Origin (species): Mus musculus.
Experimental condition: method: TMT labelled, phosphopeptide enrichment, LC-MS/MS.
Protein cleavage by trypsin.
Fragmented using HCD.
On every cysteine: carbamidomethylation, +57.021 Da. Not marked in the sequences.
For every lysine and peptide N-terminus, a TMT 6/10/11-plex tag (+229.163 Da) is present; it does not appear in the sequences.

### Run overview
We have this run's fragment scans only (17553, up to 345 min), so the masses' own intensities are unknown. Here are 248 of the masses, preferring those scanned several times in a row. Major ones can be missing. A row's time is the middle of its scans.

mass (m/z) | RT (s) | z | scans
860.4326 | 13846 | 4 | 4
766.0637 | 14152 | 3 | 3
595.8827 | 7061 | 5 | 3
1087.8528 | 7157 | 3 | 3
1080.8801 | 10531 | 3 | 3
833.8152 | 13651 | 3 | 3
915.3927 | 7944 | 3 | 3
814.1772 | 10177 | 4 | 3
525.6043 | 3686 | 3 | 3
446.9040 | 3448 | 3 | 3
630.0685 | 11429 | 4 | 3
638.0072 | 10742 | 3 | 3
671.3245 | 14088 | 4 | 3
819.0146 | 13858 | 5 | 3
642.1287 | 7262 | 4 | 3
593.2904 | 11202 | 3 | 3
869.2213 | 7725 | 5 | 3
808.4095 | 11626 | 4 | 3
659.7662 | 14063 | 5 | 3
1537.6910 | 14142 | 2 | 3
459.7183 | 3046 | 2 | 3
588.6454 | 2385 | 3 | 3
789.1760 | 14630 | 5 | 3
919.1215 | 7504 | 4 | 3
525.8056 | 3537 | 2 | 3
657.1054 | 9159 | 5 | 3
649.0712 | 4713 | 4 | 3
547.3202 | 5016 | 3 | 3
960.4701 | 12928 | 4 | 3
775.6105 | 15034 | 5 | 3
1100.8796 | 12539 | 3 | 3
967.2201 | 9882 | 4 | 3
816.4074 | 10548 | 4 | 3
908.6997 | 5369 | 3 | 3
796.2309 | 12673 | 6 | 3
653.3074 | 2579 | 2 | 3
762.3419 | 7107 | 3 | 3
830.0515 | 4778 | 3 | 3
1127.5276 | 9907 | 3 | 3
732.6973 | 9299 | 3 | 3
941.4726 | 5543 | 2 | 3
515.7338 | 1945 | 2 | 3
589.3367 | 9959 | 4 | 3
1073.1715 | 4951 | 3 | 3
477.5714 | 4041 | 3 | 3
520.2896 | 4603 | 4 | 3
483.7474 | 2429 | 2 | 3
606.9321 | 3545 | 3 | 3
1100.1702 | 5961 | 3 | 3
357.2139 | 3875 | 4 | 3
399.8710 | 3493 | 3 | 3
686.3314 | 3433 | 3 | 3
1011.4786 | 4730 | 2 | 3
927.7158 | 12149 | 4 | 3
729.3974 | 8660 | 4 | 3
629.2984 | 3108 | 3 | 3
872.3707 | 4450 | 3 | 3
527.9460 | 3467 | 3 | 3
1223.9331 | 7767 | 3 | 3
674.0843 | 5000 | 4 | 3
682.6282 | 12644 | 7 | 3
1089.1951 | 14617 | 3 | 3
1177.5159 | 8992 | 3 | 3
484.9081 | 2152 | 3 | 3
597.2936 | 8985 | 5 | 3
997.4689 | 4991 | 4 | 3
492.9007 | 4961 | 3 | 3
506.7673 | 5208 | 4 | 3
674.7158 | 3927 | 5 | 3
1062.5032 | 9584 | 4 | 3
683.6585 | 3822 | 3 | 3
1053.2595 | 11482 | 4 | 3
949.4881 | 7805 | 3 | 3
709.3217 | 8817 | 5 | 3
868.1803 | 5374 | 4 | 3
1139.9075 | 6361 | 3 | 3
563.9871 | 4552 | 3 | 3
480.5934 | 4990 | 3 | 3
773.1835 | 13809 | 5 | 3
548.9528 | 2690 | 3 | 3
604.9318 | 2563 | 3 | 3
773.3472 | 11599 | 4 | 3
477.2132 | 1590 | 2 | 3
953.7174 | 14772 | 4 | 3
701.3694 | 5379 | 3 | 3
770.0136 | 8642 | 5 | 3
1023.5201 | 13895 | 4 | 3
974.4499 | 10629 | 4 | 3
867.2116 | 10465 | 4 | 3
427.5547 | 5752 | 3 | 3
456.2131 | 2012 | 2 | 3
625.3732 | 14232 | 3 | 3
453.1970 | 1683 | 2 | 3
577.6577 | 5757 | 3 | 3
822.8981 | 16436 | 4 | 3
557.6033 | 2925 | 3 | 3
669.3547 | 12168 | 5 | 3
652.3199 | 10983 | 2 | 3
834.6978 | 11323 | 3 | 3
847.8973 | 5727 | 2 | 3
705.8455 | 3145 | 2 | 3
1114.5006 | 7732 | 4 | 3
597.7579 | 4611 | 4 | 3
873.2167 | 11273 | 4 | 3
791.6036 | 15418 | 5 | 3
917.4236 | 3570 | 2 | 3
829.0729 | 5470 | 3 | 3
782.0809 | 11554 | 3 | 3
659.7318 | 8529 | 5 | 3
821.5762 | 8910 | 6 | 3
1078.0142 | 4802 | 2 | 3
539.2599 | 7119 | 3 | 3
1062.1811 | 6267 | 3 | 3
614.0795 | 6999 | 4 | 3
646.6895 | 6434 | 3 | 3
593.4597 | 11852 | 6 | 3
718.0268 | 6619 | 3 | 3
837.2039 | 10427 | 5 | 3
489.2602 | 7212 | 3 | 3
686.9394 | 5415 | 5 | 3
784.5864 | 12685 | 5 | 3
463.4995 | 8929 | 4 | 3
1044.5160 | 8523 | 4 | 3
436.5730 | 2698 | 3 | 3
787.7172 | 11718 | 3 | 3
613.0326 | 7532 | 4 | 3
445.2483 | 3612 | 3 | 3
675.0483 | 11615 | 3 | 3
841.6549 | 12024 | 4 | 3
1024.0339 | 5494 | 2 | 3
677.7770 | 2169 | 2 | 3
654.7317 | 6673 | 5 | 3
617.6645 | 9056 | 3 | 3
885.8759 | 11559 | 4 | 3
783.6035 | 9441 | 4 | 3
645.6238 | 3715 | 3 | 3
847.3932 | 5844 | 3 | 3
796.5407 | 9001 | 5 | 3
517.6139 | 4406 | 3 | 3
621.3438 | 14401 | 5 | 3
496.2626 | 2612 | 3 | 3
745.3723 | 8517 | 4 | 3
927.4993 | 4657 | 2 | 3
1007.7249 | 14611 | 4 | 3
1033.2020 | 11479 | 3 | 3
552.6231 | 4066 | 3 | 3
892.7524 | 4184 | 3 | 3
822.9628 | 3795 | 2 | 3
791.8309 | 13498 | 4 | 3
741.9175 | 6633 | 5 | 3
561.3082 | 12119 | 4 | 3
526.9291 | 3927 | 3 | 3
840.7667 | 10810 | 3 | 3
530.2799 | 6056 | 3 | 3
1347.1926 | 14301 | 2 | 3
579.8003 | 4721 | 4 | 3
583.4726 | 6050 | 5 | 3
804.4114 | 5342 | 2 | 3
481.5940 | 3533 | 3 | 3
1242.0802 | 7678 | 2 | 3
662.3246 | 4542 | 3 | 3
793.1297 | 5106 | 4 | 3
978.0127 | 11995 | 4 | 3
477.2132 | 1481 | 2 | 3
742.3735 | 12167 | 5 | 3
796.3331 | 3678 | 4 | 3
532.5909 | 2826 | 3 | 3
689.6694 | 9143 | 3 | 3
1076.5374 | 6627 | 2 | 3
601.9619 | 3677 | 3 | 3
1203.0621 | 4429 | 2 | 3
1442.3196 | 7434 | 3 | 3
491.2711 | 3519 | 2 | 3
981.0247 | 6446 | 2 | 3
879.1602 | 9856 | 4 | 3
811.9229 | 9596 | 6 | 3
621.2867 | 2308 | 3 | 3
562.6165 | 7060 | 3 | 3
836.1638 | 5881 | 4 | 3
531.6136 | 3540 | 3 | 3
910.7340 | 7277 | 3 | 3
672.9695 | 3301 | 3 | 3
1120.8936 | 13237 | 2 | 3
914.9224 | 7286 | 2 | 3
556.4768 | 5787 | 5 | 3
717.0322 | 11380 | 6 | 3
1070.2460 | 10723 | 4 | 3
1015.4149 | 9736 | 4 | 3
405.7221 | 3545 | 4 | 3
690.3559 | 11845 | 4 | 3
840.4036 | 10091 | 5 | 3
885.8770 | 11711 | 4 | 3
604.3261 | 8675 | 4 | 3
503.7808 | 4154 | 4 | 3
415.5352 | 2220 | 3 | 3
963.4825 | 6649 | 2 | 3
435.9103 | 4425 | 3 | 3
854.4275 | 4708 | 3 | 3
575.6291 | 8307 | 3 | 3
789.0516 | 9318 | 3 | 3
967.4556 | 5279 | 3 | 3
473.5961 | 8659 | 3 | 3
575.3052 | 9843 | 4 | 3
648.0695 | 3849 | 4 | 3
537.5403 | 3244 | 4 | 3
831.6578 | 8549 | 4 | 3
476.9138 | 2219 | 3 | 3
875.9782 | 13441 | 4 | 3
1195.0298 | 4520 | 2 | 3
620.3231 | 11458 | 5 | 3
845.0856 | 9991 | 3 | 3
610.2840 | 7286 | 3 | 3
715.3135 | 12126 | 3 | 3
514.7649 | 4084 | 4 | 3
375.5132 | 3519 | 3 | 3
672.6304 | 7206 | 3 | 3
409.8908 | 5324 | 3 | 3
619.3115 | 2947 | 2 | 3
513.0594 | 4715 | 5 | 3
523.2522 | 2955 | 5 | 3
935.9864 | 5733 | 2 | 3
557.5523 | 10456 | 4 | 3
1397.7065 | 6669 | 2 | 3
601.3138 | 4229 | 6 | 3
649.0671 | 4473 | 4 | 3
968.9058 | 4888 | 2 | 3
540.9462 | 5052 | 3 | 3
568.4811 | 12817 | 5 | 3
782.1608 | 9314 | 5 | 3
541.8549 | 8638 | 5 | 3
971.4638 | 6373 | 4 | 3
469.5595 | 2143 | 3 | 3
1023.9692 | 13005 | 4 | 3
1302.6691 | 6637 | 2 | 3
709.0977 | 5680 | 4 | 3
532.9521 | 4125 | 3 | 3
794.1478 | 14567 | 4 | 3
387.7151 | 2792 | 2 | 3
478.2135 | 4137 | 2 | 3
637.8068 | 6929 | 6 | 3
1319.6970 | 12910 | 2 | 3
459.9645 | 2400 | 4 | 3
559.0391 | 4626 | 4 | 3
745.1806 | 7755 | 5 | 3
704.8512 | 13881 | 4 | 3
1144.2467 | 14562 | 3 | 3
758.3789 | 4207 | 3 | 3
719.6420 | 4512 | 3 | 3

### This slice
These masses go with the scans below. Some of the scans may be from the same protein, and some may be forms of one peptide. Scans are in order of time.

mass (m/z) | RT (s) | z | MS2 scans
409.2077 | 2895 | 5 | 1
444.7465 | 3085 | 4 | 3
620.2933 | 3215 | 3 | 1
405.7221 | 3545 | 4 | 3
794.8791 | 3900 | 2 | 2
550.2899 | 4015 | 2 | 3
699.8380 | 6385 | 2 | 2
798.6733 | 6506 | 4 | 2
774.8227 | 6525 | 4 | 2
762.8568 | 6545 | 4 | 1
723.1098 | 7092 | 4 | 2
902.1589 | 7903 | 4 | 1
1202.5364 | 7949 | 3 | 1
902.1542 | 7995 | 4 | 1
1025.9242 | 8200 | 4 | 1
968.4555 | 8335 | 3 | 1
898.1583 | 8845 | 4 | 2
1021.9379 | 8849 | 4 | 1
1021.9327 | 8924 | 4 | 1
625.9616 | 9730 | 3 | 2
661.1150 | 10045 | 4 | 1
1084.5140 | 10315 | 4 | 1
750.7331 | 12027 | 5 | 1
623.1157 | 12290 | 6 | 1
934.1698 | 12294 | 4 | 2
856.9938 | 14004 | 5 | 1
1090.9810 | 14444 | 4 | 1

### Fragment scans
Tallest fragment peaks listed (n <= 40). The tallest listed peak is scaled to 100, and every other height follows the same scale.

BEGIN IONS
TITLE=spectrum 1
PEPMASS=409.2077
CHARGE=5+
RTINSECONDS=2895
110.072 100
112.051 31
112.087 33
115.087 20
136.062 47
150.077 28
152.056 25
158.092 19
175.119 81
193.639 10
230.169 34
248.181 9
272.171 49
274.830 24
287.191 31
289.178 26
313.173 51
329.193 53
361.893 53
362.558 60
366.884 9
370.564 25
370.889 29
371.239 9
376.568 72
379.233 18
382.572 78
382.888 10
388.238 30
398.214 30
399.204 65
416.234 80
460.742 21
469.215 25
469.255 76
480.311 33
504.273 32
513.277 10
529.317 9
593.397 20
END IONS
Possible peptides:
- GELHRDPLGARDS(+79.97)PGR - near certain, 99%
From: IQ motif and SEC7 domain-containing protein 2 (Iqsec2, Q5DU25)
Labelled peaks: 110.072 (imm(H)), 112.087 (imm(R-NH3)), 158.092 (y1-NH3), 175.119 (y1), 230.169 (whole tag), 274.830 (b5³⁺), 287.191 (b1), 313.173 (b6³⁺), 329.193 (y3), 388.238 (a2), 398.214 (y4-H3PO4), 399.204 (y8-H3PO4²⁺), 416.234 (b2), 460.742 (b6-NH3²⁺), 469.255 (b6²⁺), 504.273 (y10-H3PO4²⁺), 529.317 (b3)

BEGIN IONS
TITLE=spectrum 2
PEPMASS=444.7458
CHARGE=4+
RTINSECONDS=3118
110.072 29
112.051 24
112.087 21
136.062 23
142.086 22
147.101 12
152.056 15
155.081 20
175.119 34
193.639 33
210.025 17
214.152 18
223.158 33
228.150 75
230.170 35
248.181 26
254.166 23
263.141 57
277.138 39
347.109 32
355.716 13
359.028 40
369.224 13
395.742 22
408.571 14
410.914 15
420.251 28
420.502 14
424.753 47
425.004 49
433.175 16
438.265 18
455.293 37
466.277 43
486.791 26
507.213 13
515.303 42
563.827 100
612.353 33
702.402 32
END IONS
Possible peptides:
- RS(+79.97)PPGPGVPRPPPR - near certain, 99%
From: Transmembrane protein 163 (Tmem163, Q8C996)
Labelled peaks: 112.087 (imm(R-NH3)), 155.081 (internal-PG), 175.119 (y1), 193.639 (b1²⁺), 228.150 (b2-H3PO4²⁺), 230.170 (whole tag), 277.138 (b2²⁺), 369.224 (y3), 408.571 (y12³⁺), 420.251 (precursor-H3PO4⁴⁺), 420.502 (precursor-H3PO4⁴⁺+i), 438.265 (y8²⁺), 455.293 (b2-H3PO4), 466.277 (y4), 486.791 (y9²⁺), 515.303 (y10²⁺), 563.827 (y11²⁺), 612.353 (y12²⁺), 702.402 (y6-NH3)

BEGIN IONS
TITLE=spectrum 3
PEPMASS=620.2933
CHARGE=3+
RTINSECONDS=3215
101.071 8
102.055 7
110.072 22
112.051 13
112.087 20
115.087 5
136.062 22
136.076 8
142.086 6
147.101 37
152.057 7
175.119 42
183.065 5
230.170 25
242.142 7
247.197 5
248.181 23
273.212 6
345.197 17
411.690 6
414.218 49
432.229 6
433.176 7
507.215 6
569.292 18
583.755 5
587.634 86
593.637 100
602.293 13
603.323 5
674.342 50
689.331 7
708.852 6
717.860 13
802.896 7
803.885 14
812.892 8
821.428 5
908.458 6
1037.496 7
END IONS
Possible peptides:
- DS(+79.97)PGRESQYQNLR - near certain, 99%
From: IQ motif and SEC7 domain-containing protein 2 (Iqsec2, Q5DU25)
Labelled peaks: 101.071 (imm(Q)), 102.055 (imm(E)), 112.087 (imm(R-NH3)), 136.076 (imm(Y)), 175.119 (y1), 230.170 (whole tag), 345.197 (b1), 411.690 (b5²⁺), 414.218 (b2-H3PO4), 583.755 (b8²⁺), 587.634 (precursor-H3PO4³⁺), 674.342 (y11²⁺), 708.852 (y12-H3PO4²⁺), 821.428 (y6), 908.458 (y7), 1037.496 (y8)

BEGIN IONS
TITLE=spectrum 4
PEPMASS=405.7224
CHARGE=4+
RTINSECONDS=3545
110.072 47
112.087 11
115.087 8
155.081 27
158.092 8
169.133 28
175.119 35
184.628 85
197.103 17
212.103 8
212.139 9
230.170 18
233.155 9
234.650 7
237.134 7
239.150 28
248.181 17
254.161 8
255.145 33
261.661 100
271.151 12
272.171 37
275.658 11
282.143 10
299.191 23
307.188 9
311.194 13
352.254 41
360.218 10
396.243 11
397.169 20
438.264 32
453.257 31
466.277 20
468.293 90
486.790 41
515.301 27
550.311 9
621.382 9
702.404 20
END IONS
Relative to scan 2, this peptide measures about 156.09 Da lighter. Shared peaks include scan 2's y1, y4, y8²⁺, y9²⁺ and y10²⁺.
Possible peptides:
- S(+79.97)PPGPGVPRPPPR - near certain, 99%
From: Transmembrane protein 163 (Tmem163, Q8C996)
Labelled peaks: 112.087 (imm(R-NH3)), 158.092 (y1-NH3), 175.119 (y1), 212.103 (internal-GPG), 230.170 (whole tag), 254.161 (y2-H2O), 255.145 (y2-NH3), 272.171 (y2), 360.218 (y6²⁺), 396.243 (b2-H3PO4), 397.169 (b1), 438.264 (y8²⁺), 466.277 (y4), 486.790 (y9²⁺), 515.301 (y10²⁺), 702.404 (y6-NH3)

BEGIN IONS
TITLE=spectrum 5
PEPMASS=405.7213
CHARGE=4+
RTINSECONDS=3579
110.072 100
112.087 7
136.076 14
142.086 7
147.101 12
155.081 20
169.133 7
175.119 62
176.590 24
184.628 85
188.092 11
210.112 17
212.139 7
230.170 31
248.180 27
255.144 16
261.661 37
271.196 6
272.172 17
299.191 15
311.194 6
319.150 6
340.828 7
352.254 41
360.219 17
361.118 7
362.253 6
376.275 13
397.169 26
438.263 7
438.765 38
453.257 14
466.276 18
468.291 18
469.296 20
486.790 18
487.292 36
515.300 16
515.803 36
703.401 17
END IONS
The same precursor as scan 4. Recurring here: that scan's b1, y1, y2, y4, y6²⁺, y8²⁺, y9²⁺ and y10²⁺.
Possible peptides:
- S(+79.97)PPGPGVPRPPPR - near certain, 99%
From: Transmembrane protein 163 (Tmem163, Q8C996)
Labelled peaks: 112.087 (imm(R-NH3)), 175.119 (y1), 230.170 (whole tag), 255.144 (y2-NH3), 272.172 (y2), 360.219 (y6²⁺), 397.169 (b1), 438.263 (y8²⁺), 466.276 (y4), 486.790 (y9²⁺), 515.300 (y10²⁺)

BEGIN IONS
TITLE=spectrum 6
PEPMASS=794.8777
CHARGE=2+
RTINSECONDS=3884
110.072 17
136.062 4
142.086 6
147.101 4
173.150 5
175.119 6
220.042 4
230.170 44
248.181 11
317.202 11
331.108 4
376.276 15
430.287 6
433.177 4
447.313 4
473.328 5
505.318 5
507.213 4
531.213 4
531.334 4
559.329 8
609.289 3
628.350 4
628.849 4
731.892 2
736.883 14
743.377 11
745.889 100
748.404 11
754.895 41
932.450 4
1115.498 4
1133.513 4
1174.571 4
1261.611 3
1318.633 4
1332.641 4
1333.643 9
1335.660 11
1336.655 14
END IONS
Possible peptides:
- SLES(+79.97)DNEEK - near certain, 99%
From: Neural cell adhesion molecule L1 (L1cam, P11627)
Labelled peaks: 230.170 (whole tag), 317.202 (b1), 376.276 (y1), 430.287 (b2), 505.318 (y2), 531.334 (a3), 559.329 (b3), 628.350 (b4-H3PO4), 743.377 (b5-H3PO4), 745.889 (precursor-H3PO4²⁺), 748.404 (y4), 932.450 (y6-H3PO4), 1115.498 (b8-H3PO4), 1174.571 (y8-H3PO4)

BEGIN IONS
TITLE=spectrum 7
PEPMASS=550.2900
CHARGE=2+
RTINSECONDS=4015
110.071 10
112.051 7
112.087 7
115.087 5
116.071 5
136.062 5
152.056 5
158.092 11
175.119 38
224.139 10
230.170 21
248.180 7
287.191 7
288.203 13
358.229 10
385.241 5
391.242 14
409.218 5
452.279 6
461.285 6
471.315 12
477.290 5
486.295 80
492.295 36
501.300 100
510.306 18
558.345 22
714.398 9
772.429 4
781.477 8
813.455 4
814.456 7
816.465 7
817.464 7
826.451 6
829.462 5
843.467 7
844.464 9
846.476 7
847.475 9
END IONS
Possible peptides:
- GALSSS(+79.97)LR - likely, 70%
- GALSS(+79.97)SLR - long shot, 25%
From: IQ motif and SEC7 domain-containing protein 2 (Iqsec2, Q5DU25)
Labelled peaks, taking the likeliest candidate: 112.087 (imm(R-NH3)), 158.092 (y1-NH3), 175.119 (y1), 230.170 (whole tag), 287.191 (b1), 288.203 (y2), 358.229 (b2), 471.315 (b3), 501.300 (precursor-H3PO4²⁺), 558.345 (b4), 714.398 (b6-H3PO4)

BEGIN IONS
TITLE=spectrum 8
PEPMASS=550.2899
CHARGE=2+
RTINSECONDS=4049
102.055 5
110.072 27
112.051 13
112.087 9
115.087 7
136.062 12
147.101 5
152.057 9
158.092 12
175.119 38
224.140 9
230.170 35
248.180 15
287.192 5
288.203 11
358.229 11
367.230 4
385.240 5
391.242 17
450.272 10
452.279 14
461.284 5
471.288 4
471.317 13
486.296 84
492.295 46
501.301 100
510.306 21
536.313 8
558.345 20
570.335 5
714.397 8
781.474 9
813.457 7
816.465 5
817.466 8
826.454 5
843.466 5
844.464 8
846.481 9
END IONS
Possible peptides:
- GALSSS(+79.97)LR - toss-up, 60%
- GALSS(+79.97)SLR - long shot, 35%
From: IQ motif and SEC7 domain-containing protein 2 (Iqsec2, Q5DU25)
Labelled peaks, taking the likeliest candidate: 112.087 (imm(R-NH3)), 158.092 (y1-NH3), 175.119 (y1), 230.170 (whole tag), 287.192 (b1), 288.203 (y2), 358.229 (b2), 471.317 (b3), 501.301 (precursor-H3PO4²⁺), 558.345 (b4), 714.397 (b6-H3PO4)

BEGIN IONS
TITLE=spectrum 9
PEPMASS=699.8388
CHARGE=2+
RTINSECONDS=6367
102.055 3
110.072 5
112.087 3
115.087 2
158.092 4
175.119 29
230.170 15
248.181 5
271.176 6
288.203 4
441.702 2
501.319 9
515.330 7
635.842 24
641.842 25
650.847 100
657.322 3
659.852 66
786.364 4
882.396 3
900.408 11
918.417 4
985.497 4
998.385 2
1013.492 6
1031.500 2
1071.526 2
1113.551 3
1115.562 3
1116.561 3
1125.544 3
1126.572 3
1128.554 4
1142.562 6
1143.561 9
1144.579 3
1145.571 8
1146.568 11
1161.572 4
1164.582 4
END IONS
Possible peptides:
- S(+79.97)NQMNNILR - likely, 65%
- another sequence or form - long shot, 35%
From: Ras-specific guanine nucleotide-releasing factor RalGPS1 (Ralgps1, A2AR50), if the peptide is right
Labelled peaks: 112.087 (imm(R-NH3)), 158.092 (y1-NH3), 175.119 (y1), 230.170 (whole tag), 271.176 (y2-NH3), 288.203 (y2), 515.330 (y4), 650.847 (precursor-H3PO4²⁺), 786.364 (b5-H3PO4), 900.408 (b6-H3PO4), 985.497 (y8-NH3), 998.385 (b6), 1013.492 (b7-H3PO4), 1126.572 (b8-H3PO4)

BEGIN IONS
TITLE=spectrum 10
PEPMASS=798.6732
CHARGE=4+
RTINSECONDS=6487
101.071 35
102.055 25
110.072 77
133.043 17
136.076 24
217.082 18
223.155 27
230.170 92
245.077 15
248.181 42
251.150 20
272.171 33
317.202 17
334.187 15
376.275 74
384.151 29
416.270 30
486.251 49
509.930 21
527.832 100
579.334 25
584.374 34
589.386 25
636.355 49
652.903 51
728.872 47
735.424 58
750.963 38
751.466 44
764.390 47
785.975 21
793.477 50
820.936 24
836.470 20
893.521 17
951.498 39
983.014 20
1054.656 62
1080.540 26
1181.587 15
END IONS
Possible peptides:
- SVYGVTDETQSQS(+79.97)PVHIPSQPIRK - likely, 75%
- SVYGVTDETQS(+79.97)QSPVHIPSQPIRK - long shot, 20%
From: Regulator of G-protein signaling 6 (Rgs6, Q9Z2H2)
Labelled peaks, taking the likeliest candidate: 101.071 (imm(Q)), 102.055 (imm(E)), 110.072 (imm(H)), 136.076 (imm(Y)), 217.082 (internal-TD), 223.155 (internal-HI-CO), 230.170 (whole tag), 245.077 (internal-DE), 251.150 (internal-HI), 317.202 (b1), 334.187 (internal-PVH), 376.275 (y1), 416.270 (b2), 527.832 (y7²⁺), 579.334 (b3), 584.374 (y8²⁺), 636.355 (b4), 652.903 (y9²⁺), 735.424 (b5), 750.963 (y11²⁺), 751.466 (y11²⁺+i), 836.470 (b6), 951.498 (b7), 1054.656 (y7), 1080.540 (b8), 1181.587 (b9)

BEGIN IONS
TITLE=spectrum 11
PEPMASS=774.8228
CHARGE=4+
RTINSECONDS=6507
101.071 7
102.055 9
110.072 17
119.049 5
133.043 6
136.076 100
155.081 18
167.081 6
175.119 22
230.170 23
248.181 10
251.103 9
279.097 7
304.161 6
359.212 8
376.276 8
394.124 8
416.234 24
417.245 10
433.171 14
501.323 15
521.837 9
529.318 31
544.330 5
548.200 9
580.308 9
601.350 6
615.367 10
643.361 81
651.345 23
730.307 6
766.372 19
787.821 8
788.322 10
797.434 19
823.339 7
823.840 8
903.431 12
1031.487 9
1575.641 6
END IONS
Possible peptides:
- EGINPGYDDYADS(+79.97)DEDQHDAYLER - near certain, 99%
From: FACT complex subunit SSRP1 (Ssrp1, Q08943)
Labelled peaks: 101.071 (imm(Q)), 102.055 (imm(E)), 110.072 (imm(H)), 136.076 (imm(Y)), 155.081 (internal-PG), 175.119 (y1), 230.170 (whole tag), 251.103 (internal-YD-CO), 279.097 (internal-YD), 304.161 (y2), 359.212 (b1), 394.124 (internal-YDD), 416.234 (b2), 417.245 (y3), 433.171 (internal-PGYD), 501.323 (a3), 529.318 (b3), 548.200 (internal-PGYDD), 580.308 (y4), 615.367 (a4), 643.361 (b4), 651.345 (y5), 730.307 (y12-H3PO4²⁺), 766.372 (y6), 787.821 (y13-H3PO4²⁺), 788.322 (y13-H3PO4²⁺+i), 797.434 (b6), 823.339 (y14-H3PO4²⁺), 823.840 (y14-H3PO4²⁺+i), 903.431 (y7), 1031.487 (y8)

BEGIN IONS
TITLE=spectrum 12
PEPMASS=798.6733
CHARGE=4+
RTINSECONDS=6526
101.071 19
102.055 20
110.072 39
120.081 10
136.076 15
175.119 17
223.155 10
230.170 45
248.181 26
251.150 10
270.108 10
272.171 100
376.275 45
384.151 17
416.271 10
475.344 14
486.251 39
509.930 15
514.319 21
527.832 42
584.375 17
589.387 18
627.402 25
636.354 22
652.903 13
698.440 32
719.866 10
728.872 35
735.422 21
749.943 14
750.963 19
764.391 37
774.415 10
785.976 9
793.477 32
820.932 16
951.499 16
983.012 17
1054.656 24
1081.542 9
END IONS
Possible peptides:
- SVYGVTDETQSQS(+79.97)PVHIPSQPIRK - toss-up, 60%
- SVYGVTDETQS(+79.97)QSPVHIPSQPIRK - long shot, 15%
- SVYGVTDET(+79.97)QSQSPVHIPSQPIRK - long shot, 10%
From: Regulator of G-protein signaling 6 (Rgs6, Q9Z2H2)
Labelled peaks, taking the likeliest candidate: 101.071 (imm(Q)), 102.055 (imm(E)), 110.072 (imm(H)), 136.076 (imm(Y)), 230.170 (whole tag), 376.275 (y1), 416.271 (b2), 527.832 (y7²⁺), 584.375 (y8²⁺), 636.354 (b4), 652.903 (y9²⁺), 735.422 (b5), 750.963 (y11²⁺), 951.499 (b7), 1054.656 (y7)

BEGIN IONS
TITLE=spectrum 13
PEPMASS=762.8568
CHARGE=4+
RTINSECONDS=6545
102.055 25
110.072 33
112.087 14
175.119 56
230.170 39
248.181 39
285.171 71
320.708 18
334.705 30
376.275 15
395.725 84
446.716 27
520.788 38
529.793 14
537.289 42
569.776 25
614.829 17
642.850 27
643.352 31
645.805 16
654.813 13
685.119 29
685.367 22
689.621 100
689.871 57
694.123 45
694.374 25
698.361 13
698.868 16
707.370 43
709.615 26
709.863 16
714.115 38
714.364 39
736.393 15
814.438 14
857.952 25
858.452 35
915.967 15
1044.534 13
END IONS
Possible peptides:
- RNS(+79.97)VGSLDSTIEGS(+79.97)VISS(+79.97)PRPHQR - long shot, 25%
- RNS(+79.97)VGSLDSTIEGSVIS(+79.97)S(+79.97)PRPHQR - long shot, 20%
- RNS(+79.97)VGSLDS(+79.97)TIEGSVISS(+79.97)PRPHQR - long shot, 15%
- RNS(+79.97)VGSLDST(+79.97)IEGSVISS(+79.97)PRPHQR - long shot, 10%
- another sequence or form - long shot, 30%
From: IQ motif and SEC7 domain-containing protein 2 (Iqsec2, Q5DU25), if the peptide is right
Labelled peaks, taking the likeliest candidate: 102.055 (imm(E)), 110.072 (imm(H)), 112.087 (imm(R-NH3)), 175.119 (y1), 230.170 (whole tag), 285.171 (b3-H3PO4²⁺), 334.705 (b4-H3PO4²⁺), 395.725 (y6²⁺), 446.716 (b6-H2O²⁺), 520.788 (b8-H3PO4²⁺), 537.289 (y4), 569.776 (b8²⁺), 614.829 (b10-H3PO4²⁺), 654.813 (b10-H2O²⁺)

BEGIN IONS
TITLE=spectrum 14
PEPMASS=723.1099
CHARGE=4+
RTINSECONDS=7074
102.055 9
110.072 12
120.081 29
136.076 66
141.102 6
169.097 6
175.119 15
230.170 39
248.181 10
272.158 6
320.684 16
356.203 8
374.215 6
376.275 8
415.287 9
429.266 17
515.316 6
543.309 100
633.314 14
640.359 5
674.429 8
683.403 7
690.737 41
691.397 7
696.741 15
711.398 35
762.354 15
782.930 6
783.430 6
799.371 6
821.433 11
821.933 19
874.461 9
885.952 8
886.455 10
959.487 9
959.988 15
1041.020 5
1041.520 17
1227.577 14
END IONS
Possible peptides:
- AQNPAYFEGKPAS(+79.97)LDEGAMAGAR - near certain, 99%
From: IQ motif and SEC7 domain-containing protein 2 (Iqsec2, Q5DU25)
Labelled peaks: 102.055 (imm(E)), 120.081 (imm(F)), 136.076 (imm(Y)), 141.102 (internal-PA-CO), 169.097 (internal-PA), 175.119 (y1), 230.170 (whole tag), 356.203 (y4-H2O), 374.215 (y4), 415.287 (internal-GK), 429.266 (b2), 515.316 (a3), 543.309 (b3), 633.314 (y7), 640.359 (b4), 683.403 (a5), 691.397 (internal-FEGK), 711.398 (b5), 762.354 (y8), 782.930 (b10²⁺), 783.430 (b10²⁺+i), 821.433 (y15-H3PO4²⁺), 821.933 (y15-H3PO4²⁺+i), 874.461 (b6), 885.952 (y16-H3PO4²⁺), 886.455 (y16-H3PO4²⁺+i), 959.487 (y17-H3PO4²⁺), 959.988 (y17-H3PO4²⁺+i), 1041.020 (y18-H3PO4²⁺), 1227.577 (y13-H3PO4)

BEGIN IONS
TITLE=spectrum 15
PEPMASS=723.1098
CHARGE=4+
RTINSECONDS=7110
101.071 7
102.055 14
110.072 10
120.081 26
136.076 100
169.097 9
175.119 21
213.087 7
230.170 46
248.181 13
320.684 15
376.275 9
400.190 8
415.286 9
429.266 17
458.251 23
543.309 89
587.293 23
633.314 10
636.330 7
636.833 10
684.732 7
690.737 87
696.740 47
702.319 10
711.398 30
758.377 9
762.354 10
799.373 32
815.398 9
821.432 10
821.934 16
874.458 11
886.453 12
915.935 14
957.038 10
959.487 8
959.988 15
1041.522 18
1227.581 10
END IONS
The same precursor as scan 14. Recurring here: that scan's b2, b3, b5, b6, y1, y7 and y8.
Possible peptides:
- AQNPAYFEGKPAS(+79.97)LDEGAMAGAR - very likely, 90%
From: IQ motif and SEC7 domain-containing protein 2 (Iqsec2, Q5DU25)
Labelled peaks: 101.071 (imm(Q)), 102.055 (imm(E)), 120.081 (imm(F)), 136.076 (imm(Y)), 169.097 (internal-PA), 175.119 (y1), 230.170 (whole tag), 415.286 (internal-GK), 429.266 (b2), 543.309 (b3), 633.314 (y7), 711.398 (b5), 762.354 (y8), 821.432 (y15-H3PO4²⁺), 821.934 (y15-H3PO4²⁺+i), 874.458 (b6), 959.487 (y17-H3PO4²⁺), 959.988 (y17-H3PO4²⁺+i), 1227.581 (y13-H3PO4)

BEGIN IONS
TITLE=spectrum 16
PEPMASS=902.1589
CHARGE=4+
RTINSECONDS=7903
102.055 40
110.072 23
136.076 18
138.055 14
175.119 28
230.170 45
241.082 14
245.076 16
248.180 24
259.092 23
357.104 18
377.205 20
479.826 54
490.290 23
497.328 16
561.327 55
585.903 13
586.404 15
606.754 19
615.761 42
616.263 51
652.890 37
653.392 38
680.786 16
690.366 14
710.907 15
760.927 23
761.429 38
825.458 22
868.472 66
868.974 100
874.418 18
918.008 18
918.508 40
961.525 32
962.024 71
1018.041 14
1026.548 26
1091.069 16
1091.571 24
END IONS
Possible peptides:
- M(+15.99)LAES(+79.97)DDS(+79.97)GDEESVSQTDKTELQSTLR - likely, 80%
- M(+15.99)LAES(+79.97)DDSGDEES(+79.97)VSQTDKTELQSTLR - long shot, 5%
- another sequence or form - long shot, 15%
From: Oxysterol-binding protein 1 (Osbp, Q3B7Z2)
Labelled peaks, taking the likeliest candidate: 102.055 (imm(E)), 175.119 (y1), 230.170 (whole tag), 377.205 (b1), 490.290 (b2), 497.328 (b3-CH4SO), 561.327 (b3), 652.890 (y9²⁺), 653.392 (y9²⁺+i), 690.366 (b4), 760.927 (y11²⁺), 761.429 (y11²⁺+i), 868.472 (y13²⁺), 868.974 (y13²⁺+i), 874.418 (b6-H3PO4), 918.008 (y14²⁺), 961.525 (y15²⁺), 962.024 (y15²⁺+i)

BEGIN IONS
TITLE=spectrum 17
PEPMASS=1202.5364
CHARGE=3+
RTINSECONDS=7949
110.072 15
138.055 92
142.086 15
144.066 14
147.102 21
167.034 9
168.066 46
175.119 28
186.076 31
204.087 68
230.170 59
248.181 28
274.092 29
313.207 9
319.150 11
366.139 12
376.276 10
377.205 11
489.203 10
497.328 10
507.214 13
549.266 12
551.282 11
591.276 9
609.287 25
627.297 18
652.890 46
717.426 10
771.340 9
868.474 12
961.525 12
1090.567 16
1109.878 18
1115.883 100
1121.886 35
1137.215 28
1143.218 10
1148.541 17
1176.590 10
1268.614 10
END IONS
Possible peptides:
- M(+15.99)LAES(+79.97)DDS(+79.97)GDEESVSQTDKTELQSTLR - very likely, 90%
From: Oxysterol-binding protein 1 (Osbp, Q3B7Z2)
Labelled peaks: 175.119 (y1), 230.170 (whole tag), 377.205 (b1), 497.328 (b3-CH4SO), 652.890 (y9²⁺), 717.426 (y6), 868.474 (y13²⁺), 961.525 (y15²⁺), 1090.567 (y17²⁺), 1176.590 (y19²⁺), 1268.614 (y21-H3PO4²⁺)

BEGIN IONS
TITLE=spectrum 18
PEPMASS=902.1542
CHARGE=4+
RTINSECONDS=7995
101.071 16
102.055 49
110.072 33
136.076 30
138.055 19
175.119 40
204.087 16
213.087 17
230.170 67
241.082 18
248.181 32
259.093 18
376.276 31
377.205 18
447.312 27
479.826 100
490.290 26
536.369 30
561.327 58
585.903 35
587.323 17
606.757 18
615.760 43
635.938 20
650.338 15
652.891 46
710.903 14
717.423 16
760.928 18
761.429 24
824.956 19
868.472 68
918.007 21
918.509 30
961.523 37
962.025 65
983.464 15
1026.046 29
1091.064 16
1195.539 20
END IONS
Same neutral mass as scan 17, in a different charge state. Shared peaks include scan 17's b1, y1, y6, y9²⁺, y13²⁺ and y15²⁺.
Possible peptides:
- M(+15.99)LAES(+79.97)DDS(+79.97)GDEESVSQTDKTELQSTLR - very likely, 90%
From: Oxysterol-binding protein 1 (Osbp, Q3B7Z2)
Labelled peaks: 101.071 (imm(Q)), 102.055 (imm(E)), 175.119 (y1), 230.170 (whole tag), 377.205 (b1), 490.290 (b2), 561.327 (b3), 652.891 (y9²⁺), 717.423 (y6), 760.928 (y11²⁺), 761.429 (y11²⁺+i), 824.956 (y12²⁺), 868.472 (y13²⁺), 918.007 (y14²⁺), 918.509 (y14²⁺+i), 961.523 (y15²⁺), 962.025 (y15²⁺+i), 1026.046 (y16²⁺)

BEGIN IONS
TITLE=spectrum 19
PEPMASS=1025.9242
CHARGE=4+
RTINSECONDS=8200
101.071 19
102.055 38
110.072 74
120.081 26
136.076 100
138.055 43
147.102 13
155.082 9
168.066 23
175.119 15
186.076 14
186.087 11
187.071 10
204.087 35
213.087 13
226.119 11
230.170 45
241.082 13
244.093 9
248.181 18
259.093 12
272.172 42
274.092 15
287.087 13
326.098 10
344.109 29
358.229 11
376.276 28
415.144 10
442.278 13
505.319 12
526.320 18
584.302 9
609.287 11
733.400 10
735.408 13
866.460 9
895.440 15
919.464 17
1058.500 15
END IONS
Possible peptides:
- M(+15.99)QS(+79.97)IARDS(+79.97)DEGSEEEFFDAHENLYCTEEK - long shot, 20%
- M(+15.99)QS(+79.97)IARDSDEGS(+79.97)EEEFFDAHENLYCTEEK - long shot, 20%
- M(+15.99)QSIARDS(+79.97)DEGS(+79.97)EEEFFDAHENLYCTEEK - long shot, 15%
- another sequence or form - toss-up, 45%
From: Membrane-associated phosphatidylinositol transfer protein 2 (Pitpnm2, Q6ZPQ6), if the peptide is right
Labelled peaks, taking the likeliest candidate: 101.071 (imm(Q)), 102.055 (imm(E)), 110.072 (imm(H)), 120.081 (imm(F)), 136.076 (imm(Y)), 230.170 (whole tag), 376.276 (y1), 505.319 (y2), 735.408 (y4), 895.440 (y5), 1058.500 (y6)

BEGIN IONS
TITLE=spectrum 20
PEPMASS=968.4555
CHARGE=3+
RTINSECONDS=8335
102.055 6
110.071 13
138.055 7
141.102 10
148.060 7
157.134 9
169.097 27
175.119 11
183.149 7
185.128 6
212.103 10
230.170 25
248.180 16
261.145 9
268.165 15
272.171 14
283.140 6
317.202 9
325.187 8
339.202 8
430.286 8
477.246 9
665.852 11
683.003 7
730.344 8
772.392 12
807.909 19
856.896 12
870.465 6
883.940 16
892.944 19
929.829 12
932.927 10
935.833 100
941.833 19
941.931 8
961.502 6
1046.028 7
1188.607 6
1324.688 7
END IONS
Possible peptides:
- EKEAAGGNDS(+79.97)SGATS(+79.97)PINPAVALE - toss-up, 40%
- EKEAAGGNDSS(+79.97)GATS(+79.97)PINPAVALE - long shot, 35%
- EKEAAGGNDS(+79.97)SGAT(+79.97)SPINPAVALE - long shot, 10%
- EKEAAGGNDSS(+79.97)GAT(+79.97)SPINPAVALE - long shot, 5%
From: Neural cell adhesion molecule L1 (L1cam, P11627)
Labelled peaks, taking the likeliest candidate: 102.055 (imm(E)), 148.060 (y1), 230.170 (whole tag), 261.145 (y2), 665.852 (b9²⁺), 772.392 (b12-H3PO4²⁺), 807.909 (b13-H3PO4²⁺), 856.896 (b13²⁺), 941.931 (b15-H3PO4²⁺)

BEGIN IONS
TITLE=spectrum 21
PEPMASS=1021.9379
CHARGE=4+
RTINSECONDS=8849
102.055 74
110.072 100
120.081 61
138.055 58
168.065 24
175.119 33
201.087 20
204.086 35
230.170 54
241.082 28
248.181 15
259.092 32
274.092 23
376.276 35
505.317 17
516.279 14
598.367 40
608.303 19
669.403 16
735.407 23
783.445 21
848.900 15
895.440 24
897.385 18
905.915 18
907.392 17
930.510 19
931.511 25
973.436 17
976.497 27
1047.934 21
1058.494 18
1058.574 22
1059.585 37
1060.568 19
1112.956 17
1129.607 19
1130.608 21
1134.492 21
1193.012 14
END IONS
Possible peptides:
- MQSIARDS(+79.97)DEGS(+79.97)EEEFFDAHENLYCTEEK - toss-up, 60%
- MQS(+79.97)IARDSDEGS(+79.97)EEEFFDAHENLYCTEEK - long shot, 25%
- another sequence or form - long shot, 15%
From: Membrane-associated phosphatidylinositol transfer protein 2 (Pitpnm2, Q6ZPQ6)
Labelled peaks, taking the likeliest candidate: 102.055 (imm(E)), 110.072 (imm(H)), 120.081 (imm(F)), 230.170 (whole tag), 376.276 (y1), 505.317 (y2), 516.279 (b7²⁺), 608.303 (b9-H3PO4²⁺), 735.407 (y4), 895.440 (y5), 1058.494 (y6)

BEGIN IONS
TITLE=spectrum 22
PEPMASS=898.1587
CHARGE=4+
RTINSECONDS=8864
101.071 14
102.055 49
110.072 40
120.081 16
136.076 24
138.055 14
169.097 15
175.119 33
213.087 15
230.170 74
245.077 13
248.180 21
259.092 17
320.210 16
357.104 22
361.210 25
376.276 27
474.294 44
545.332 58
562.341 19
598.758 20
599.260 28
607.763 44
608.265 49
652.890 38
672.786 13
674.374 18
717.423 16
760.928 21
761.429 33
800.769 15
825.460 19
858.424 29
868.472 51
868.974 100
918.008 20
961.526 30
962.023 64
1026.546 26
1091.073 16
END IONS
Against scan 17, this peptide measures about 15.98 Da lighter. Shared peaks include that scan's y1, y6, y9²⁺, y13²⁺ and y15²⁺.
Possible peptides:
- MLAES(+79.97)DDS(+79.97)GDEESVSQTDKTELQSTLR - likely, 80%
- MLAES(+79.97)DDSGDEES(+79.97)VSQTDKTELQSTLR - long shot, 10%
- another sequence or form - long shot, 10%
From: Oxysterol-binding protein 1 (Osbp, Q3B7Z2)
Labelled peaks, taking the likeliest candidate: 101.071 (imm(Q)), 102.055 (imm(E)), 175.119 (y1), 230.170 (whole tag), 361.210 (b1), 474.294 (b2), 545.332 (b3), 652.890 (y9²⁺), 674.374 (b4), 717.423 (y6), 760.928 (y11²⁺), 761.429 (y11²⁺+i), 858.424 (b6-H3PO4), 868.472 (y13²⁺), 868.974 (y13²⁺+i), 918.008 (y14²⁺), 961.526 (y15²⁺), 962.023 (y15²⁺+i)

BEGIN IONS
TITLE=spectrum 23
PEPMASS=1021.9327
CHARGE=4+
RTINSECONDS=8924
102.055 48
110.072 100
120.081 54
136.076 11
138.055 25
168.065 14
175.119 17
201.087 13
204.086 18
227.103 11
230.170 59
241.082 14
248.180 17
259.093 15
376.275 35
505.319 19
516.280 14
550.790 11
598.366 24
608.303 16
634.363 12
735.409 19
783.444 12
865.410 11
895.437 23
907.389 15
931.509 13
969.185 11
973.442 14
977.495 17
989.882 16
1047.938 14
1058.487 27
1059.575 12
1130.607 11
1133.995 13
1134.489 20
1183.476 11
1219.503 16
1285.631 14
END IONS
Possible peptides:
- MQSIARDS(+79.97)DEGS(+79.97)EEEFFDAHENLYCTEEK - likely, 70%
- MQS(+79.97)IARDSDEGS(+79.97)EEEFFDAHENLYCTEEK - long shot, 15%
From: Membrane-associated phosphatidylinositol transfer protein 2 (Pitpnm2, Q6ZPQ6)
Labelled peaks, taking the likeliest candidate: 102.055 (imm(E)), 110.072 (imm(H)), 120.081 (imm(F)), 136.076 (imm(Y)), 230.170 (whole tag), 241.082 (internal-EE-H2O), 259.093 (internal-EE), 376.275 (y1), 505.319 (y2), 516.280 (b7²⁺), 550.790 (b8-H3PO4²⁺), 608.303 (b9-H3PO4²⁺), 634.363 (y3), 735.409 (y4), 895.437 (y5), 1285.631 (y8)

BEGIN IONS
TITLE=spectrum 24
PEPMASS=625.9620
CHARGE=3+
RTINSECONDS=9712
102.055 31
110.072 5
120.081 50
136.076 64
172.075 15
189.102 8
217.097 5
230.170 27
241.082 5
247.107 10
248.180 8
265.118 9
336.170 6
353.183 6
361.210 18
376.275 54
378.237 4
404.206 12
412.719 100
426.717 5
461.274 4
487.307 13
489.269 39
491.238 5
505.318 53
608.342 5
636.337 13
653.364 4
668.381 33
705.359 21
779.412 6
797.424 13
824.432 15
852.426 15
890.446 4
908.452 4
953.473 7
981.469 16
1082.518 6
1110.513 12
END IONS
Possible peptides:
- MQFS(+79.97)FEEYEK - near certain, 99%
From: IQ motif and SEC7 domain-containing protein 2 (Iqsec2, Q5DU25)
Labelled peaks: 102.055 (imm(E)), 120.081 (imm(F)), 136.076 (imm(Y)), 230.170 (whole tag), 361.210 (b1), 376.275 (y1), 461.274 (a2), 487.307 (y2-H2O), 489.269 (b2), 505.318 (y2), 608.342 (a3), 636.337 (b3), 668.381 (y3), 705.359 (b4-H3PO4), 779.412 (y4-H2O), 797.424 (y4), 852.426 (b5-H3PO4), 908.452 (y5-H2O), 981.469 (b6-H3PO4), 1110.513 (b7-H3PO4)

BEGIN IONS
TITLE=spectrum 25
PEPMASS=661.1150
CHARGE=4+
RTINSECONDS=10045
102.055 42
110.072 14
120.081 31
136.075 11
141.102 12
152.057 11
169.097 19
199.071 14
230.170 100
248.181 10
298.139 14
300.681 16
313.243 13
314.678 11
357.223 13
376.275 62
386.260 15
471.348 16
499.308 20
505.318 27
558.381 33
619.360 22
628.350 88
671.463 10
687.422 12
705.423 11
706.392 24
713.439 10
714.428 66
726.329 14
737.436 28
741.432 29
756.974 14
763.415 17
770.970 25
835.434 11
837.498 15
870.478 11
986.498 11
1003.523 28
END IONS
Possible peptides:
- SLS(+79.97)ELESLKLPAESNEK - toss-up, 60%
- S(+79.97)LSELESLKLPAESNEK - long shot, 35%
From: Oxysterol-binding protein 1 (Osbp, Q3B7Z2)
Labelled peaks, taking the likeliest candidate: 102.055 (imm(E)), 141.102 (internal-PA-CO), 169.097 (internal-PA), 230.170 (whole tag), 298.139 (internal-PAE), 376.275 (y1), 471.348 (internal-LK), 499.308 (b3-H3PO4), 505.318 (y2), 558.381 (internal-SLK), 619.360 (y3), 628.350 (b4-H3PO4), 671.463 (internal-SLKL), 687.422 (internal-ESLK), 706.392 (y4), 714.428 (b9-H3PO4²⁺), 726.329 (b4), 737.436 (y9²⁺), 741.432 (b5-H3PO4), 763.415 (b9²⁺), 770.970 (b10-H3PO4²⁺), 835.434 (y5), 837.498 (y11²⁺), 870.478 (b6-H3PO4), 986.498 (y7-NH3), 1003.523 (y7)

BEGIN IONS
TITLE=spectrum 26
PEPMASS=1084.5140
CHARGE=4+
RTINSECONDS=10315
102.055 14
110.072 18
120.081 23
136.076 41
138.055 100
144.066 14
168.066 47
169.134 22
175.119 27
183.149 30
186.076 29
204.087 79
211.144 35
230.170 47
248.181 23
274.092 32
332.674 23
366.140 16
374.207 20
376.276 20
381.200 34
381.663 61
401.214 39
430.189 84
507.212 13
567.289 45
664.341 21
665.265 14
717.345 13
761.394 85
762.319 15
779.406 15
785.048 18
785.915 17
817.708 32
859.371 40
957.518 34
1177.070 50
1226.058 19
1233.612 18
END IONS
Possible peptides:
- RES(+79.97)KEQQEDSSATSFSDLPLYLDDPVPPPS(+79.97)PER - toss-up, 60%
- RESKEQQEDS(+79.97)SATSFSDLPLYLDDPVPPPS(+79.97)PER - long shot, 10%
- RESKEQQEDSS(+79.97)ATSFSDLPLYLDDPVPPPS(+79.97)PER - long shot, 5%
- RESKEQQEDSSATS(+79.97)FSDLPLYLDDPVPPPS(+79.97)PER - long shot, 5%
- another sequence or form - long shot, 20%
From: IQ motif and SEC7 domain-containing protein 2 (Iqsec2, Q5DU25), if the peptide is right
Labelled peaks, taking the likeliest candidate: 102.055 (imm(E)), 120.081 (imm(F)), 136.076 (imm(Y)), 175.119 (y1), 183.149 (internal-LP-CO), 211.144 (internal-LP), 230.170 (whole tag), 332.674 (y6-H3PO4²⁺), 374.207 (internal-PLY), 381.200 (y7-H3PO4²⁺), 381.663 (y6²⁺), 401.214 (y3), 430.189 (y7²⁺), 507.212 (internal-YLDD), 567.289 (y5-H3PO4), 664.341 (y6-H3PO4), 665.265 (y5), 717.345 (internal-PLYLDD), 761.394 (y7-H3PO4), 762.319 (y6), 785.915 (b9-H3PO4²⁺), 817.708 (b17³⁺), 859.371 (y7), 957.518 (y9-H3PO4), 1177.070 (b17-H3PO4²⁺), 1226.058 (b17²⁺), 1233.612 (b18-H3PO4²⁺)

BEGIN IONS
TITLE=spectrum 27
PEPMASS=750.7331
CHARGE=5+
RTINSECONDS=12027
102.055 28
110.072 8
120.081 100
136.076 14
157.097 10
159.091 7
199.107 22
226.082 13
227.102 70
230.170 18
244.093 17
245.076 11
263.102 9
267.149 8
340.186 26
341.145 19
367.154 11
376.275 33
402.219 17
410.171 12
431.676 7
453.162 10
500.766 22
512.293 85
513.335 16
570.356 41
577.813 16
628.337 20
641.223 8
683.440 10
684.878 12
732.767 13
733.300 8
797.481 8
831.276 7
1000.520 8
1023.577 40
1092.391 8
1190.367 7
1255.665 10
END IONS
Possible peptides:
- GDM(+15.99)S(+79.97)DEDDENEFFDAPEIITMPENLGHK - very likely, 90%
From: Oxysterol-binding protein 1 (Osbp, Q3B7Z2)
Labelled peaks: 102.055 (imm(E)), 110.072 (imm(H)), 120.081 (imm(F)), 199.107 (internal-PE-CO), 226.082 (internal-EN-H2O), 227.102 (internal-PE), 230.170 (whole tag), 244.093 (internal-EN), 245.076 (internal-DE), 263.102 (internal-FD), 340.186 (internal-PEI), 341.145 (internal-PEN), 376.275 (y1), 402.219 (b2), 410.171 (internal-FFD), 512.293 (y7²⁺), 513.335 (y2), 570.356 (y3), 577.813 (y8²⁺), 628.337 (y9²⁺), 683.440 (y4), 684.878 (y10²⁺), 733.300 (b5-H3PO4), 797.481 (y5), 831.276 (b5), 1023.577 (y7), 1092.391 (b8-H3PO4), 1190.367 (b8), 1255.665 (y9)

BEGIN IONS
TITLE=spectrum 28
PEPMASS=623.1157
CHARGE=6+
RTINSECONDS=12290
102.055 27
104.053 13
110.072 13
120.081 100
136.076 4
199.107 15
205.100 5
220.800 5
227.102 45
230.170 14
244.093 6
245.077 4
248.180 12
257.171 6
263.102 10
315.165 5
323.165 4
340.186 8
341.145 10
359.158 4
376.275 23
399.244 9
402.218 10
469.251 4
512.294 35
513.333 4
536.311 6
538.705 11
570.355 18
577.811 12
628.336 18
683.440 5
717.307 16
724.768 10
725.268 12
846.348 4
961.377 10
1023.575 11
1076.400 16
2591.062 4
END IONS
Relative to scan 27, this peptide measures about 15.98 Da lighter. Recurring here: scan 27's y1, y2, y3, y4, y7, y7²⁺, y8²⁺ and y9²⁺.
Possible peptides:
- GDMS(+79.97)DEDDENEFFDAPEIITMPENLGHK - very likely, 90%
From: Oxysterol-binding protein 1 (Osbp, Q3B7Z2)
Labelled peaks: 102.055 (imm(E)), 104.053 (imm(M)), 110.072 (imm(H)), 120.081 (imm(F)), 199.107 (internal-PE-CO), 227.102 (internal-PE), 230.170 (whole tag), 244.093 (internal-EN), 245.077 (internal-DE), 257.171 (y2²⁺), 263.102 (internal-FD), 340.186 (internal-PEI), 341.145 (internal-PEN), 376.275 (y1), 399.244 (y5²⁺), 402.218 (b2), 512.294 (y7²⁺), 513.333 (y2), 570.355 (y3), 577.811 (y8²⁺), 628.336 (y9²⁺), 683.440 (y4), 717.307 (b5-H3PO4), 846.348 (b6-H3PO4), 961.377 (b7-H3PO4), 1023.575 (y7), 1076.400 (b8-H3PO4)

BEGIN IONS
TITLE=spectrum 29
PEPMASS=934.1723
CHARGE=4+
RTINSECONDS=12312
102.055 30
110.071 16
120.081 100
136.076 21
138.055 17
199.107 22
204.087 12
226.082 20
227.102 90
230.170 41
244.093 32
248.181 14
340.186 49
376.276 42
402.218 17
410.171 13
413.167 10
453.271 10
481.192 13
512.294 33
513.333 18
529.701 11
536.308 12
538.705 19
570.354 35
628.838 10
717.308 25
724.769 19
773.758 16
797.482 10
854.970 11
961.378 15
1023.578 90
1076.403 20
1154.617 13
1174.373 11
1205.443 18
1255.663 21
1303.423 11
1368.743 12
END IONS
The same neutral mass as scan 28, in a different charge state and at about the same time. Shared peaks include that scan's b2, y1, y2, y3, y7 and y7²⁺.
Possible peptides:
- GDMS(+79.97)DEDDENEFFDAPEIITMPENLGHK - very likely, 90%
From: Oxysterol-binding protein 1 (Osbp, Q3B7Z2)
Labelled peaks: 102.055 (imm(E)), 110.071 (imm(H)), 120.081 (imm(F)), 199.107 (internal-PE-CO), 226.082 (internal-EN-H2O), 227.102 (internal-PE), 230.170 (whole tag), 244.093 (internal-EN), 340.186 (internal-PEI), 376.276 (y1), 402.218 (b2), 410.171 (internal-FFD), 413.167 (internal-DAPE), 453.271 (internal-PEII), 512.294 (y7²⁺), 513.333 (y2), 570.354 (y3), 717.308 (b5-H3PO4), 797.482 (y5), 961.378 (b7-H3PO4), 1023.578 (y7), 1076.403 (b8-H3PO4), 1154.617 (y8), 1174.373 (b8), 1205.443 (b9-H3PO4), 1255.663 (y9), 1303.423 (b9), 1368.743 (y10)

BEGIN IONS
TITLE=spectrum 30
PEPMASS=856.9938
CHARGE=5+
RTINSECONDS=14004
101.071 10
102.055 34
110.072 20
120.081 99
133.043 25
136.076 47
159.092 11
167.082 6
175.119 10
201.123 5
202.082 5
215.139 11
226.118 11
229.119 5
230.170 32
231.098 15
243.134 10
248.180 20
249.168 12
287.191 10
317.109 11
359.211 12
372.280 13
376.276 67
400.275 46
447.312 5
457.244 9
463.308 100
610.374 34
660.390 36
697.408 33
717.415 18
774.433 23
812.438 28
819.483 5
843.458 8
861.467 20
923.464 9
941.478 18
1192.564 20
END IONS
Possible peptides:
- GLPYGGSCGGGIDGGGSSVTTSGEFSNDIT(+79.97)ELEDSFSK with an M+1 precursor - long shot, 15%
- GLPYGGSCGGGIDGGGSS(+79.97)VTTSGEFSNDITELEDSFSK with an M+1 precursor - long shot, 15%
- GLPYGGSCGGGIDGGGS(+79.97)SVTTSGEFSNDITELEDSFSK with an M+1 precursor - long shot, 15%
- GLPYGGSCGGGIDGGGSSVTTS(+79.97)GEFSNDITELEDSFSK with an M+1 precursor - long shot, 15%
- another sequence or form - toss-up, 40%
From: IQ motif and SEC7 domain-containing protein 2 (Iqsec2, Q5DU25), if the peptide is right
Labelled peaks, taking the likeliest candidate: 102.055 (imm(E)), 120.081 (imm(F)), 133.043 (imm(C(cam))), 136.076 (imm(Y)), 201.123 (internal-VT), 202.082 (internal-SN), 215.139 (internal-EL-CO), 229.119 (internal-ID), 230.170 (whole tag), 243.134 (internal-EL), 287.191 (b1), 317.109 (internal-SND), 372.280 (a2), 376.276 (y1), 400.275 (b2), 463.308 (y2), 610.374 (y3), 660.390 (b4), 697.408 (y4), 717.415 (b5), 774.433 (b6), 812.438 (y5), 843.458 (b7-H2O), 861.467 (b7), 923.464 (y6-H2O), 941.478 (y6), 1192.564 (b11)

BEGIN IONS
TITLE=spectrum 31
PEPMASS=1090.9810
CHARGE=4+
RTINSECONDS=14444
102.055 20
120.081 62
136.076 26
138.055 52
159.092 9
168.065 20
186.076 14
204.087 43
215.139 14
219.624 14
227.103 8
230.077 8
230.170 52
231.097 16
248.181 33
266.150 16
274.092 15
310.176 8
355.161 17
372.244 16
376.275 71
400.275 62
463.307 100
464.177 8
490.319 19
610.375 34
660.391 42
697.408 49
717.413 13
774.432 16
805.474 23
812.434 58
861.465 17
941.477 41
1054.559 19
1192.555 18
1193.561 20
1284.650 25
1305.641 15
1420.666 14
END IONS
Possible peptides:
- GLPYGGSCGGGIDGGGS(+79.97)S(+79.97)VTTSGEFSNDITELEDSFSK with an M+1 precursor - long shot, 10%
- GLPYGGSCGGGIDGGGSS(+79.97)VTTSGEFS(+79.97)NDITELEDSFSK with an M+1 precursor - long shot, 10%
- GLPYGGSCGGGIDGGGSS(+79.97)VTTS(+79.97)GEFSNDITELEDSFSK with an M+1 precursor - long shot, 5%
- GLPYGGSCGGGIDGGGS(+79.97)SVTTSGEFS(+79.97)NDITELEDSFSK with an M+1 precursor - long shot, 5%
- another sequence or form - likely, 70%
From: IQ motif and SEC7 domain-containing protein 2 (Iqsec2, Q5DU25), if the peptide is right
Labelled peaks, taking the likeliest candidate: 102.055 (imm(E)), 120.081 (imm(F)), 136.076 (imm(Y)), 215.139 (internal-IT), 230.077 (internal-ND), 230.170 (whole tag), 231.097 (internal-TE), 376.275 (y1), 400.275 (b2), 463.307 (y2), 464.177 (internal-FSND), 610.375 (y3), 660.391 (b4), 697.408 (y4), 717.413 (b5), 774.432 (b6), 812.434 (y5), 861.465 (b7), 941.477 (y6), 1054.559 (y7), 1192.555 (b11), 1193.561 (b11+i), 1284.650 (y9), 1305.641 (b12), 1420.666 (b13)

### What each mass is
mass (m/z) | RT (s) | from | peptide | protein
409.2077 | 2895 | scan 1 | GELHRDPLGARDS(+79.97)PGR | Iqsec2
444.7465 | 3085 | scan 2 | RS(+79.97)PPGPGVPRPPPR | Tmem163
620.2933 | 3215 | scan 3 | DS(+79.97)PGRESQYQNLR | Iqsec2
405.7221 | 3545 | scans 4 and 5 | S(+79.97)PPGPGVPRPPPR | Tmem163
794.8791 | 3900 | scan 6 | SLES(+79.97)DNEEK | L1cam
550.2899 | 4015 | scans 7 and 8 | GALSSS(+79.97)LR (site uncertain) | Iqsec2
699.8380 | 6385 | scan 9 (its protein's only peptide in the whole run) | S(+79.97)NQMNNILR (uncertain) | Ralgps1, if the peptide is right (rests on one peptide)
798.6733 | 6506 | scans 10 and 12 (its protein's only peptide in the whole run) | SVYGVTDETQSQS(+79.97)PVHIPSQPIRK (site uncertain) | Rgs6 (rests on one peptide)
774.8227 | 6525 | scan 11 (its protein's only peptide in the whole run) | EGINPGYDDYADS(+79.97)DEDQHDAYLER | Ssrp1 (rests on one peptide)
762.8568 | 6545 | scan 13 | RNS(+79.97)VGSLDSTIEGS(+79.97)VISS(+79.97)PRPHQR (only a guess) | Iqsec2, if the peptide is right
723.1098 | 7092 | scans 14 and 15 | AQNPAYFEGKPAS(+79.97)LDEGAMAGAR | Iqsec2
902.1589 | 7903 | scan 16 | M(+15.99)LAES(+79.97)DDS(+79.97)GDEESVSQTDKTELQSTLR (site uncertain) | Osbp
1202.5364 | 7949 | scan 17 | M(+15.99)LAES(+79.97)DDS(+79.97)GDEESVSQTDKTELQSTLR | Osbp
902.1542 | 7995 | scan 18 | M(+15.99)LAES(+79.97)DDS(+79.97)GDEESVSQTDKTELQSTLR | Osbp
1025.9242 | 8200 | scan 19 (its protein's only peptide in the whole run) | M(+15.99)QS(+79.97)IARDS(+79.97)DEGSEEEFFDAHENLYCTEEK (only a guess) | Pitpnm2, if the peptide is right (rests on one peptide)
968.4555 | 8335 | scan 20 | EKEAAGGNDS(+79.97)SGATS(+79.97)PINPAVALE (site uncertain) | L1cam
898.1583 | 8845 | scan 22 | MLAES(+79.97)DDS(+79.97)GDEESVSQTDKTELQSTLR (site uncertain) | Osbp
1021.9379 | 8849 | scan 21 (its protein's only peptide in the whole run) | MQSIARDS(+79.97)DEGS(+79.97)EEEFFDAHENLYCTEEK (site uncertain) | Pitpnm2 (rests on one peptide)
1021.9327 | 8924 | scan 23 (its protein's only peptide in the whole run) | MQSIARDS(+79.97)DEGS(+79.97)EEEFFDAHENLYCTEEK (site uncertain) | Pitpnm2 (rests on one peptide)
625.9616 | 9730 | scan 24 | MQFS(+79.97)FEEYEK | Iqsec2
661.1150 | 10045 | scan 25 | SLS(+79.97)ELESLKLPAESNEK (site uncertain) | Osbp
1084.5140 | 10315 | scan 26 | RES(+79.97)KEQQEDSSATSFSDLPLYLDDPVPPPS(+79.97)PER (uncertain) | Iqsec2, if the peptide is right
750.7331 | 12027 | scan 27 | GDM(+15.99)S(+79.97)DEDDENEFFDAPEIITMPENLGHK | Osbp
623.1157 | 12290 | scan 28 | GDMS(+79.97)DEDDENEFFDAPEIITMPENLGHK | Osbp
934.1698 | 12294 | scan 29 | GDMS(+79.97)DEDDENEFFDAPEIITMPENLGHK | Osbp
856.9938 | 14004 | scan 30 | GLPYGGSCGGGIDGGGSSVTTSGEFSNDIT(+79.97)ELEDSFSK with an M+1 precursor (only a guess) | Iqsec2, if the peptide is right
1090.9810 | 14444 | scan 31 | GLPYGGSCGGGIDGGGS(+79.97)S(+79.97)VTTSGEFSNDITELEDSFSK with an M+1 precursor (only a guess) | Iqsec2, if the peptide is right

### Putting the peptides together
- Scans 1, 3, 7, 8, 14, 15 and 24: 5 peptides of IQ motif and SEC7 domain-containing protein 2 (Iqsec2, Q5DU25). These scans cover residues 70-93, 380-412 and 1128-1135 of its 1478 residues. Scans 13, 26, 30 and 31 may belong here too.
- Scans 2, 4 and 5: 2 peptides of Transmembrane protein 163 (Tmem163, Q8C996). These scans cover residues 10-23 of its 288 residues.
- Scans 6 and 20: 2 peptides of Neural cell adhesion molecule L1 (L1cam, P11627). These scans cover residues 1181-1189 and 1237-1260 of its 1260 residues.
- Scans 16, 17, 18, 22, 25, 27, 28 and 29: 3 peptides of Oxysterol-binding protein 1 (Osbp, Q3B7Z2). These scans cover residues 184-210, 236-252 and 346-373 of its 805 residues.